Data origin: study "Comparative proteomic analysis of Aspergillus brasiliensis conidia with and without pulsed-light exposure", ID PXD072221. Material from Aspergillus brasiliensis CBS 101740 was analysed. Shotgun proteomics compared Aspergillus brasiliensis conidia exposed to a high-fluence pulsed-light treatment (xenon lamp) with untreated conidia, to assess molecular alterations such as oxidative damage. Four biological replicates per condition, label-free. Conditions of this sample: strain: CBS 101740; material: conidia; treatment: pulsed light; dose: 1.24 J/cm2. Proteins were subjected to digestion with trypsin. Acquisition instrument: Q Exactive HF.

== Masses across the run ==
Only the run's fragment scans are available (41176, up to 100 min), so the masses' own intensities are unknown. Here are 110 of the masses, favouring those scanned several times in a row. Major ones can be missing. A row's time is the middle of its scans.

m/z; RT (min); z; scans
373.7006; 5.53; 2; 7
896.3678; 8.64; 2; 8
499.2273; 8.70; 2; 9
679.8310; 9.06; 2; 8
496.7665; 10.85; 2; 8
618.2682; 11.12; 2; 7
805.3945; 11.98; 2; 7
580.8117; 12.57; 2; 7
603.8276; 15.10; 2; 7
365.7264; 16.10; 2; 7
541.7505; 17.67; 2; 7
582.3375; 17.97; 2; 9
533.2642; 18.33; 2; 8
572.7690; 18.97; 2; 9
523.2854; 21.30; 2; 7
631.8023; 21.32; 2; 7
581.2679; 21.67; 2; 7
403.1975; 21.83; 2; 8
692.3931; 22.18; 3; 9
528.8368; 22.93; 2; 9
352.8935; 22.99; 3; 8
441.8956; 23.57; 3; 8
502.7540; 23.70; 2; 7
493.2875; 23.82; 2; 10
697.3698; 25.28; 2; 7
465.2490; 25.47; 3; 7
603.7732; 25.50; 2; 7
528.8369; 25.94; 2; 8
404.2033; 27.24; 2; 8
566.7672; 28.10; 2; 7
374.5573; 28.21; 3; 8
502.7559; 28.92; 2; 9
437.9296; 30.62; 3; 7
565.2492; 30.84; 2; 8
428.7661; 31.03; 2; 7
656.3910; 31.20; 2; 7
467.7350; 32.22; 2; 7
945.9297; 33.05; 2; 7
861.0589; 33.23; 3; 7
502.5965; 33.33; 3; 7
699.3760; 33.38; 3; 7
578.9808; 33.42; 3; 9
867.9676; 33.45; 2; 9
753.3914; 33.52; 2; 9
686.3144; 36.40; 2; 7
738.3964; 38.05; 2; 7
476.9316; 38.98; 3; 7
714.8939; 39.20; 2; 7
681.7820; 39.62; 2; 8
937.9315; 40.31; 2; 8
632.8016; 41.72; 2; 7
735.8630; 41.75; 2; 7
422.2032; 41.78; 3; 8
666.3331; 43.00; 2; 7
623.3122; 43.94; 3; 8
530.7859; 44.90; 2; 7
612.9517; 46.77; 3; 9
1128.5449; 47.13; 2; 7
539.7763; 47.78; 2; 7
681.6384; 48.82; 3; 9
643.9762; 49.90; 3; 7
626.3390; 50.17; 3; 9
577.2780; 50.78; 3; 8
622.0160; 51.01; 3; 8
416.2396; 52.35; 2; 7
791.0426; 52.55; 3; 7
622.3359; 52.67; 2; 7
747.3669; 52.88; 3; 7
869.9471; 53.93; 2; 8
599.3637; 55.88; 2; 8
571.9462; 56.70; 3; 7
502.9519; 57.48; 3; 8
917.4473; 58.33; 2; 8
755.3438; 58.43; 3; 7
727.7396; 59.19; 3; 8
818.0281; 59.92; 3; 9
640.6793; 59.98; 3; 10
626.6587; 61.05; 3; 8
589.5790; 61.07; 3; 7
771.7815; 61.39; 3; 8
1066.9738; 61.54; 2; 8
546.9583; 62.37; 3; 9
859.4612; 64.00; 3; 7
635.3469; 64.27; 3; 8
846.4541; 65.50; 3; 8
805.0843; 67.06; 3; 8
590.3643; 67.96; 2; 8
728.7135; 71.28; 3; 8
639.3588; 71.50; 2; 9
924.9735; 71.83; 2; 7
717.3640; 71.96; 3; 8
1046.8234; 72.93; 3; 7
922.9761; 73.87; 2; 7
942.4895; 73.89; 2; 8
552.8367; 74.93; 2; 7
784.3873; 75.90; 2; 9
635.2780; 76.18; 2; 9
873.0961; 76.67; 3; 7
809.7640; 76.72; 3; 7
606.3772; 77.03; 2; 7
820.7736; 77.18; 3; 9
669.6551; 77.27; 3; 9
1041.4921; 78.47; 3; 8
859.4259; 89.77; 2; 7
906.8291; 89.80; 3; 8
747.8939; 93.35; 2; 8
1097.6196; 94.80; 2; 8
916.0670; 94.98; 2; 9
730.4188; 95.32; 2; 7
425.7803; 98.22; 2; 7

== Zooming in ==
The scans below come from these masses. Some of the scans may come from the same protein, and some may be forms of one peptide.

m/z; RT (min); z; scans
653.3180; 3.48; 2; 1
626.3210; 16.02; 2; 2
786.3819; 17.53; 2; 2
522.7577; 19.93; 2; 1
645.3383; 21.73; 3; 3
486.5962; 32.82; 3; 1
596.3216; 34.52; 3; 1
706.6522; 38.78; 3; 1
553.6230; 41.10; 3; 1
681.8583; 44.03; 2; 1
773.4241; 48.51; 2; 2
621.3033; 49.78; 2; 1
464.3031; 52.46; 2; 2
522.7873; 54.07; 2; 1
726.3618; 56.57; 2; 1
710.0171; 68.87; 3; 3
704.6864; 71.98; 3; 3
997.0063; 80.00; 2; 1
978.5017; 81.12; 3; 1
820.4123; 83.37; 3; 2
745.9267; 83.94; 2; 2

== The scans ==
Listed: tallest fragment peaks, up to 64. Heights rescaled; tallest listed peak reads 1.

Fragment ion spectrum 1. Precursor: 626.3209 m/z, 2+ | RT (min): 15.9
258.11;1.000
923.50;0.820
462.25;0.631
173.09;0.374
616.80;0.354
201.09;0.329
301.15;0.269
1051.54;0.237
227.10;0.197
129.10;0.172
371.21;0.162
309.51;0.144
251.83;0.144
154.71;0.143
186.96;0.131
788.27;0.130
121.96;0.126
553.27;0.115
What each peak is:
371.21: y3
923.50: y8
462.25: y8²⁺
1051.54: y10
201.09: b2
258.11: b3
553.27: b11²⁺
129.10: y1-H2O
173.09: a2
227.10: internal PE
Proposed peptides:
1. AEGAPENLVSHK 0.90

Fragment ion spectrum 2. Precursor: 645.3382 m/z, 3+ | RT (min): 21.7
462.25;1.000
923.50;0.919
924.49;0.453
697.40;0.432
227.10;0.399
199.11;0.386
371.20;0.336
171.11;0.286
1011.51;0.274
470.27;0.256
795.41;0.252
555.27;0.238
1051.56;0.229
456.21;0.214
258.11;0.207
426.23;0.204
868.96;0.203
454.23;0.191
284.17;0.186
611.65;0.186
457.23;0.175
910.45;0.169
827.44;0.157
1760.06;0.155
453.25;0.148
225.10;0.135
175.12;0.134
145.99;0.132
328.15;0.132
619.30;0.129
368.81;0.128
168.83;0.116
Against scan 1, this peptide measures about 682.37 Da heavier. Recurring here: that scan's y3, y8, y8²⁺ and y10.
What each peak is:
284.17: y2
371.20: y3
470.27: y4
697.40: y6
923.50: y8
462.25: y8²⁺
1051.56: y10
611.65: y17³⁺
199.11: b2
328.15: b3
456.21: b4
555.27: b5
1011.51: b10
619.30: b12²⁺
453.25: y4-NH3
795.41: y15-NH3²⁺
171.11: a2
225.10: internal SH
227.10: internal PE
258.11: internal EQ
454.23: internal PEQV
Proposed peptides:
1. TPEQVKAEGAPENLVSHK 0.99

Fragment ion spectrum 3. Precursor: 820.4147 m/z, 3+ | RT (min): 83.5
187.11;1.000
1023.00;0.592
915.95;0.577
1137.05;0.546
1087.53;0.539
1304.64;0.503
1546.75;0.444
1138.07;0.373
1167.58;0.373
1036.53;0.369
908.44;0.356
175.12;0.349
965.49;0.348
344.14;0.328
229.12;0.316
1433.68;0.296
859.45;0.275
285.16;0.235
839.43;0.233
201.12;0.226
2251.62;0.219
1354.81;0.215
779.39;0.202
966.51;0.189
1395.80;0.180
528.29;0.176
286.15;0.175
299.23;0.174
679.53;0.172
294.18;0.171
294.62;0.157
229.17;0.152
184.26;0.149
What each peak is:
175.12: y1
779.39: y6
908.44: y7
1036.53: y8
1167.58: y9
1304.64: y10
1433.68: y11
1546.75: y12
915.95: y15²⁺
965.49: y16²⁺
1023.00: y17²⁺
1087.53: y18²⁺
1137.05: y19²⁺
187.11: b2
201.12: internal VE-CO
229.12: internal VE
285.16: internal VNA
344.14: internal VED
Proposed peptides:
1. SVVEDVNAVLEHMKEFTEQVR 0.99

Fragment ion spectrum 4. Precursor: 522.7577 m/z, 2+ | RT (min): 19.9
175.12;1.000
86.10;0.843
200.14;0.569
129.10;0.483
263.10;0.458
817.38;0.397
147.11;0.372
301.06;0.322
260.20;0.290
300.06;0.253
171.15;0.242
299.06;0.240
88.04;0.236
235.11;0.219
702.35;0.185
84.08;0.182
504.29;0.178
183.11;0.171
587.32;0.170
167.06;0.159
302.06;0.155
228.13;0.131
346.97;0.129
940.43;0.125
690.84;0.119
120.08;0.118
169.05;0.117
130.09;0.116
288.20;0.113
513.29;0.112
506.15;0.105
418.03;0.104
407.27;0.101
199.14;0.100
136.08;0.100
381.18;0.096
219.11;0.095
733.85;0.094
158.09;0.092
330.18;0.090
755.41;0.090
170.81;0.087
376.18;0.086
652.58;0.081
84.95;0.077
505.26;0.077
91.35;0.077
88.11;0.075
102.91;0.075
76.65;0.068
What each peak is:
175.12: y1
288.20: y2
587.32: y5
702.35: y6
817.38: y7
228.13: b2
158.09: y1-NH3
200.14: a2
86.10: imm(L/I)
88.04: imm(D)
Proposed peptides:
1. NLDDNNALR 0.99

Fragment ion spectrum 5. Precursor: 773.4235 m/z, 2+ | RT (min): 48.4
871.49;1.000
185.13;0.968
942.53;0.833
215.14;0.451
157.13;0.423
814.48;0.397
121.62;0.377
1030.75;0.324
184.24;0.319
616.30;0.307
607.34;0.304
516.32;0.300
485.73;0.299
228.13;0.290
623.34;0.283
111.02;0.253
What each peak is:
516.32: y5
814.48: y8
871.49: y9
942.53: y10
185.13: b2
157.13: a2
228.13: internal IN
Proposed peptides:
1. IAASGGFAGGQINLAAK 0.90

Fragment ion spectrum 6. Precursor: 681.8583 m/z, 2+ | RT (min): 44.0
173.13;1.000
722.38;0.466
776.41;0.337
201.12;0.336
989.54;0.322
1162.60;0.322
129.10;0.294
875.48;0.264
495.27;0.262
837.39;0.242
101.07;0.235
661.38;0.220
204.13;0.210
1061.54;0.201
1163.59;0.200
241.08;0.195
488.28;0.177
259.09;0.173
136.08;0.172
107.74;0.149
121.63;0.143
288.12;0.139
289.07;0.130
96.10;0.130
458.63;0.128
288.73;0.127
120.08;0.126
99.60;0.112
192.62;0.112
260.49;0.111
What each peak is:
661.38: y6
776.41: y7
875.48: y8
1061.54: y10
1162.60: y11
201.12: b2
129.10: y1-H2O
173.13: a2
288.12: internal TGE
Proposed peptides:
1. TVTGEVDSLSNIK 0.90

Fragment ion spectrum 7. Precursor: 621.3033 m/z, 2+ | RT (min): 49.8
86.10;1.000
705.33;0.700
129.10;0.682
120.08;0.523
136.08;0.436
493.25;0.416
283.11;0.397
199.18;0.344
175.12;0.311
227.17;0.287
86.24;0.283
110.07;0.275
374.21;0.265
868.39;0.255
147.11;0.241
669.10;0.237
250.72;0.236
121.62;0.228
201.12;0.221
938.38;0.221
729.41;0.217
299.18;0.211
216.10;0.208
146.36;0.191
What each peak is:
175.12: y1
493.25: y5
705.33: y7
868.39: y8
227.17: b2
374.21: b3
199.18: a2
86.10: imm(L/I)
120.08: imm(F)
136.08: imm(Y)
Proposed peptides:
1. LLM(+15.99)YPDGGFGR 0.99

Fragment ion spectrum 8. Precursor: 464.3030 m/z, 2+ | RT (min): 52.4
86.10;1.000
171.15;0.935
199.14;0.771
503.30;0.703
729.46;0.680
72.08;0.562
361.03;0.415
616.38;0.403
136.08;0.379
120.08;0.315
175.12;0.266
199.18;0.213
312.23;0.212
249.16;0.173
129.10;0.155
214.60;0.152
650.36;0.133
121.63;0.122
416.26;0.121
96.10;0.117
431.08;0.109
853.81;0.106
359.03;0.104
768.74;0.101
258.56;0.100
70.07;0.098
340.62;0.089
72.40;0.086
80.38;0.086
What each peak is:
175.12: y1
416.26: y4
503.30: y5
616.38: y6
729.46: y7
199.14: b2
312.23: b3
171.15: a2
72.08: imm(V)
86.10: imm(L/I)
Proposed peptides:
1. VVLLSAIGR 0.99

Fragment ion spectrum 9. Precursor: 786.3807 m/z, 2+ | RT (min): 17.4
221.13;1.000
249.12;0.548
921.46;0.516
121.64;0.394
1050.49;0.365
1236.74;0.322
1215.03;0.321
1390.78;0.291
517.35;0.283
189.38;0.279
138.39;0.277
What each peak is:
921.46: y9
1050.49: y10
249.12: b2
221.13: a2
Proposed peptides:
1. TFTTAETTTNANTAK 0.60

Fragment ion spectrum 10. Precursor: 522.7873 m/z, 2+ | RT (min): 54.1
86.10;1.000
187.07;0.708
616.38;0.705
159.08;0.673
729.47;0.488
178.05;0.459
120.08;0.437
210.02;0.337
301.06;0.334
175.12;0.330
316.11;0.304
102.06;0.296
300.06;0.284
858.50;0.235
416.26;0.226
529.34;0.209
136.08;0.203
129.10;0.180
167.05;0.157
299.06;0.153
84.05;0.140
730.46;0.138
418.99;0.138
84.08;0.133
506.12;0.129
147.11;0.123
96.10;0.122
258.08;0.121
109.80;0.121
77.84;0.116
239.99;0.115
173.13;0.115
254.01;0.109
What each peak is:
175.12: y1
416.26: y3
529.34: y4
616.38: y5
729.47: y6
858.50: y7
187.07: b2
316.11: b3
159.08: a2
84.05: imm(E-H2O)
86.10: imm(L/I)
102.06: imm(E)
Proposed peptides:
1. DAELSLLQR 0.99

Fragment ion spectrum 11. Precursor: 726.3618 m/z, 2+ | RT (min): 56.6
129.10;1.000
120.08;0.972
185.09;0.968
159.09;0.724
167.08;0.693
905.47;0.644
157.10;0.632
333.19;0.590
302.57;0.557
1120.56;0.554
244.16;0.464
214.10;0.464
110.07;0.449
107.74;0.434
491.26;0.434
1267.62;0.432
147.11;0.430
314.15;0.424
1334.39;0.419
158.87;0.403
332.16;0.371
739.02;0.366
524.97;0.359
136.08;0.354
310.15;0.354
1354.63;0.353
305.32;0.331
What each peak is:
147.11: y1
333.19: y2
491.26: y4
905.47: y8
1120.56: y10
1267.62: y11
185.09: b2
332.16: b3
129.10: y1-H2O
167.08: b2-H2O
157.10: a2
120.08: imm(F)
159.09: imm(W)
Proposed peptides:
1. PSFSQATELSAWK 0.99

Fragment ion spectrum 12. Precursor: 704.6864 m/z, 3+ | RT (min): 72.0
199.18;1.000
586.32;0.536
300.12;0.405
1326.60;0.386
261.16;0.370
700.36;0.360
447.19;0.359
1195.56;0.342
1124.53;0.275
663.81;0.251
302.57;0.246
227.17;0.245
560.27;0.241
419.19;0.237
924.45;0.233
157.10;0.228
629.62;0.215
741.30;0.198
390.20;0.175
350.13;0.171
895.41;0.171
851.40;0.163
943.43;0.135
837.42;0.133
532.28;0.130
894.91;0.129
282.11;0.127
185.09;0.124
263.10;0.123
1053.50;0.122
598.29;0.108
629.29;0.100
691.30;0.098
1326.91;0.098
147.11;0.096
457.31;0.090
What each peak is:
147.11: y1
261.16: y3
390.20: y4
586.32: y6
700.36: y7
837.42: y8
924.45: y9
1053.50: y10
1124.53: y11
1195.56: y12
598.29: y12²⁺
1326.60: y13
663.81: y13²⁺
851.40: y16²⁺
894.91: y17²⁺
943.43: y18²⁺
227.17: b2
199.18: a2
157.10: internal PS-CO
185.09: internal PS
282.11: internal PSD-H2O
300.12: internal PSD
350.13: internal SDF
447.19: internal PSDF
560.27: internal PSDFI
895.41: y17²⁺+i
Proposed peptides:
1. LIPSDFIMAAESHNPVEGGK 0.99

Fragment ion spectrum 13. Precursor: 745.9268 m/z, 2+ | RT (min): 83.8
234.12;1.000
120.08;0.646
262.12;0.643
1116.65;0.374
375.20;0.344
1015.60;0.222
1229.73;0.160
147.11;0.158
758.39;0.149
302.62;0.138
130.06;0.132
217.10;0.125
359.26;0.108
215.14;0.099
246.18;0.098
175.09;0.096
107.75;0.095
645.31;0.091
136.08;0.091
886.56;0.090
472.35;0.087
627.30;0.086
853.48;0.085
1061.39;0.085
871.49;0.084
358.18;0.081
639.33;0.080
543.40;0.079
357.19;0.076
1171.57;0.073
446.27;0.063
What each peak is:
147.11: y1
246.18: y2
359.26: y3
472.35: y4
886.56: y8
1015.60: y9
1116.65: y10
1229.73: y11
262.12: b2
375.20: b3
357.19: b3-H2O
358.18: b3-NH3
234.12: a2
215.14: internal LT
120.08: imm(F)
Proposed peptides:
1. NFLTEETLALLVK 0.99

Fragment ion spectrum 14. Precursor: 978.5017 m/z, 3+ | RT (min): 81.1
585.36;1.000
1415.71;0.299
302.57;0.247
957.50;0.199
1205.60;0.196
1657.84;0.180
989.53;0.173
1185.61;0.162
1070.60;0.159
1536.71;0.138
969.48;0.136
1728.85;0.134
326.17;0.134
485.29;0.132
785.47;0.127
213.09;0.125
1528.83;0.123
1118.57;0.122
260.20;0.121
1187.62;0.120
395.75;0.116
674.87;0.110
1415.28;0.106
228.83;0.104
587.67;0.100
What each peak is:
260.20: y2
585.36: y5
785.47: y7
989.53: y9
1118.57: y10
1205.60: y11
485.29: b4
957.50: b8
1070.60: b9
1185.61: b10
1415.71: b12
1528.83: b13
1657.84: b14
1728.85: b15
1187.62: y11-H2O
213.09: internal PD
326.17: internal IPD
Proposed peptides:
1. TLNRPFLDLDTELEASEGM(+15.99)SIPDIIK 0.99

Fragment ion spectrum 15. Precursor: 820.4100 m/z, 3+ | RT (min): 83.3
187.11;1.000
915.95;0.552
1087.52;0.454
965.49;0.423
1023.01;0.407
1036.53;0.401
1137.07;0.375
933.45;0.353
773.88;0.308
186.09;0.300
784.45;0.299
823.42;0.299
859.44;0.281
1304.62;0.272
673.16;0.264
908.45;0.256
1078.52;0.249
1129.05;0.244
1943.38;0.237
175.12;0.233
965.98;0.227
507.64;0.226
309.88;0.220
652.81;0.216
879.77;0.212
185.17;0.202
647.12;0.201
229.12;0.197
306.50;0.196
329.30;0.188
Same precursor as scan 3 and at about the same time. Recurring here: scan 3's y7, y8, y10, y15²⁺, y16²⁺, y17²⁺, y18²⁺ and y19²⁺.
What each peak is:
175.12: y1
908.45: y7
1036.53: y8
1304.62: y10
652.81: y10²⁺
773.88: y12²⁺
823.42: y13²⁺
915.95: y15²⁺
965.49: y16²⁺
1023.01: y17²⁺
1087.52: y18²⁺
1137.07: y19²⁺
187.11: b2
1078.52: y18-H2O²⁺
186.09: internal NA
229.12: internal VE
Proposed peptides:
1. SVVEDVNAVLEHMKEFTEQVR 0.99

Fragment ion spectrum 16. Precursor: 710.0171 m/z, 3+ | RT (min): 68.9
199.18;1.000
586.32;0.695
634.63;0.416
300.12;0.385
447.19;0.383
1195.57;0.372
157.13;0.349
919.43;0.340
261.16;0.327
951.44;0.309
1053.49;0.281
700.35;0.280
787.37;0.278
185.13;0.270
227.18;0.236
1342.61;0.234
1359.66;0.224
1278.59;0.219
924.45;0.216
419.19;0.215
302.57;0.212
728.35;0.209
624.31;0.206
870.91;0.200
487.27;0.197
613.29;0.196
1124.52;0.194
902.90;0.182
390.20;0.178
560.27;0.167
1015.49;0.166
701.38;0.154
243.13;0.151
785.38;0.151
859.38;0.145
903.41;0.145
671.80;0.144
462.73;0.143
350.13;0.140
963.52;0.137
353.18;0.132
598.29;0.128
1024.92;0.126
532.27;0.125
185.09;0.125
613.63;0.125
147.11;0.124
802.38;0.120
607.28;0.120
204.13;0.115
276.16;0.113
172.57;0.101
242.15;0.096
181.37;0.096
Relative to scan 12, this peptide measures about 15.99 Da heavier. The peaks in common include scan 12's y4, y6, y7, y9, y10, y11, y12 and y12²⁺. Moved by the same mass, divided by the ion's charge: scan 12's y13 to 1342.61, y13²⁺ to 671.80, y16²⁺ to 859.38, y17²⁺ to 902.90, y18²⁺ to 951.44.
What each peak is:
147.11: y1
204.13: y2
261.16: y3
390.20: y4
586.32: y6
700.35: y7
924.45: y9
462.73: y9²⁺
1053.49: y10
1124.52: y11
1195.57: y12
598.29: y12²⁺
1342.61: y13
671.80: y13²⁺
728.35: y14²⁺
859.38: y16²⁺
902.90: y17²⁺
951.44: y18²⁺
634.63: y18³⁺
227.18: b2
870.91: y17-CH4SO²⁺
919.43: y18-CH4SO²⁺
199.18: a2
185.09: internal PS
300.12: internal PSD
350.13: internal SDF
447.19: internal PSDF
560.27: internal PSDFI
Proposed peptides:
1. LIPSDFIM(+15.99)AAESHNPVEGGK 0.99

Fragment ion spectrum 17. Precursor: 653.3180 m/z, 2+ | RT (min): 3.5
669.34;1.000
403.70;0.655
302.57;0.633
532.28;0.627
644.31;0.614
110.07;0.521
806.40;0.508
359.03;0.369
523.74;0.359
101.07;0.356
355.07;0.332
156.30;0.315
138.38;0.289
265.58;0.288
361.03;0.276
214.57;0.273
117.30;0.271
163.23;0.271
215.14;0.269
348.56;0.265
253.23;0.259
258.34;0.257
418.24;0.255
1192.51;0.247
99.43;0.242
What each peak is:
418.24: y4
532.28: y5
669.34: y6
806.40: y7
403.70: y7²⁺
523.74: y9-NH3²⁺
215.14: a2
644.31: precursor-H2O²⁺
101.07: imm(Q)
110.07: imm(H)
Proposed peptides:
1. ELQEHHNSVGR 0.90

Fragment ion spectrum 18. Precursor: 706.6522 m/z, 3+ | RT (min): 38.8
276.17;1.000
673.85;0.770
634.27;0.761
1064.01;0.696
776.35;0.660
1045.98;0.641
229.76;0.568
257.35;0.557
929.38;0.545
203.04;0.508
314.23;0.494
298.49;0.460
What each peak is:
276.17: y2
634.27: y6
776.35: y8
929.38: b8
Proposed peptides:
1. ADTEHVFEGQDLAAGGEDTR 0.60

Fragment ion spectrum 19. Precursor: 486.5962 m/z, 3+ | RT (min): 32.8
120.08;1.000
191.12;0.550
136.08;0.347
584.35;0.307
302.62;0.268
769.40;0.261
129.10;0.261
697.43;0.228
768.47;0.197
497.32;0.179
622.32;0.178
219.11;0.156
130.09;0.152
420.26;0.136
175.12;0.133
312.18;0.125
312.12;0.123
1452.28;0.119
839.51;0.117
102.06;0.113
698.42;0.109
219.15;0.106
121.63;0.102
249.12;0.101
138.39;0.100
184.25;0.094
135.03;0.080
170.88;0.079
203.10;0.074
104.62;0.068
What each peak is:
175.12: y1
497.32: y4
584.35: y5
697.43: y6
768.47: y7
839.51: y8
420.26: y8²⁺
219.11: b2
191.12: a2
102.06: imm(E)
120.08: imm(F)
Proposed peptides:
1. AFEEAAAAISPKPR 0.99

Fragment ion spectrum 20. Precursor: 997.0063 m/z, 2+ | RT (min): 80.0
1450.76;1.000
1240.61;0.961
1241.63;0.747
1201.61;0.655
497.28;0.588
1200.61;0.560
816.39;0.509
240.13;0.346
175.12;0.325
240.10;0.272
What each peak is:
175.12: y1
497.28: y5
816.39: y8
1240.61: y12
1450.76: y14
Proposed peptides:
1. LDGEQPIPVLDFGDAGPPR 0.90

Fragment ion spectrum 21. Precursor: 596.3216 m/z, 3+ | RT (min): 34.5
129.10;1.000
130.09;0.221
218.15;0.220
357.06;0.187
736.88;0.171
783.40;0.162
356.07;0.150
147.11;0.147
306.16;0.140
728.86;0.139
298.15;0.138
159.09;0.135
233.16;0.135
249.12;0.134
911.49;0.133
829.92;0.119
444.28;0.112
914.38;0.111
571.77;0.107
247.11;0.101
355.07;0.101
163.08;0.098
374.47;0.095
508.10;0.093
What each peak is: -
Proposed peptides: none found

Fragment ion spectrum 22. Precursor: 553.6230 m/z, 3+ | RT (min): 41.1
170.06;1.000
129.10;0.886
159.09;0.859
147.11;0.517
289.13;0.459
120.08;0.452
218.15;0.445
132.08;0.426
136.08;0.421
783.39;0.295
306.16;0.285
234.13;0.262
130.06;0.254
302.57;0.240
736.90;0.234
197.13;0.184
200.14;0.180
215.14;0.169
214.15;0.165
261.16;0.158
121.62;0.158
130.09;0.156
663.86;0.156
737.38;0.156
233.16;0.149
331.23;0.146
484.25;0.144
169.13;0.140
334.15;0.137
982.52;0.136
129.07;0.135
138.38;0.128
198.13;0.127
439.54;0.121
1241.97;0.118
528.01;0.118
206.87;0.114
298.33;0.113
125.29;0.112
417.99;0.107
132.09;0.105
What each peak is: -
Proposed peptides: no confident match

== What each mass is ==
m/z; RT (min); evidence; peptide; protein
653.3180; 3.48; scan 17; ELQEHHNSVGR; Glucose-6-phosphate isomerase (A0A1L9UJF7)
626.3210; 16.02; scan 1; AEGAPENLVSHK; Glucose-6-phosphate isomerase (A0A1L9UJF7)
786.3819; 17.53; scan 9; TFTTAETTTNANTAK (uncertain); Glucose-6-phosphate isomerase (A0A1L9UJF7), if the peptide is right
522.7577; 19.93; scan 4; NLDDNNALR; Pentafunctional AROM polypeptide (A0A1L9UP61)
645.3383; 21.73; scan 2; TPEQVKAEGAPENLVSHK; Glucose-6-phosphate isomerase (A0A1L9UJF7)
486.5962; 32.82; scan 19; AFEEAAAAISPKPR; Pentafunctional AROM polypeptide (A0A1L9UP61)
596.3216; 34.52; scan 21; unknown; -
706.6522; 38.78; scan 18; ADTEHVFEGQDLAAGGEDTR (uncertain); allantoicase (A0A1L9UW84), if the peptide is right
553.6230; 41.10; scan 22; unknown; -
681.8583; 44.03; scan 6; TVTGEVDSLSNIK; Pentafunctional AROM polypeptide (A0A1L9UP61)
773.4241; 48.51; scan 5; IAASGGFAGGQINLAAK; Pentafunctional AROM polypeptide (A0A1L9UP61)
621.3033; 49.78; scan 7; LLM(+15.99)YPDGGFGR; allantoicase (A0A1L9UW84)
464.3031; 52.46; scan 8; VVLLSAIGR; Pentafunctional AROM polypeptide (A0A1L9UP61)
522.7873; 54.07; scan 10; DAELSLLQR; Pentafunctional AROM polypeptide (A0A1L9UP61)
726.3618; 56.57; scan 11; PSFSQATELSAWK; Glucose-6-phosphate isomerase (A0A1L9UJF7)
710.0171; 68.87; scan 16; LIPSDFIM(+15.99)AAESHNPVEGGK; Glucose-6-phosphate isomerase (A0A1L9UJF7)
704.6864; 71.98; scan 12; LIPSDFIMAAESHNPVEGGK; Glucose-6-phosphate isomerase (A0A1L9UJF7)
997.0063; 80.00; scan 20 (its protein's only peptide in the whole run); LDGEQPIPVLDFGDAGPPR; Sec23/Sec24 family protein (A0A1L9UJW3) (rests on one peptide)
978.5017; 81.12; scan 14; TLNRPFLDLDTELEASEGM(+15.99)SIPDIIK; Pentafunctional AROM polypeptide (A0A1L9UP61)
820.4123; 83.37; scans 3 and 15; SVVEDVNAVLEHMKEFTEQVR; Glucose-6-phosphate isomerase (A0A1L9UJF7)
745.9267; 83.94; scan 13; NFLTEETLALLVK; Glucose-6-phosphate isomerase (A0A1L9UJF7)

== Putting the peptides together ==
- Scans 1, 2, 3, 11, 12, 13, 15, 16 and 17: 7 peptides of Glucose-6-phosphate isomerase (ASPBRDRAFT_43188, A0A1L9UJF7). These scans cover residues 2-25, 63-75, 122-142, 406-425 and 446-463 of its 553 residues. Scan 9 may belong here too.
- Scans 4, 5, 6, 8, 10, 14 and 19: 7 peptides of Pentafunctional AROM polypeptide (ASPBRDRAFT_506980, A0A1L9UP61). These scans cover residues 59-72, 366-374, 551-567, 888-913, 922-930, 1036-1048 and 1216-1224 of its 1588 residues.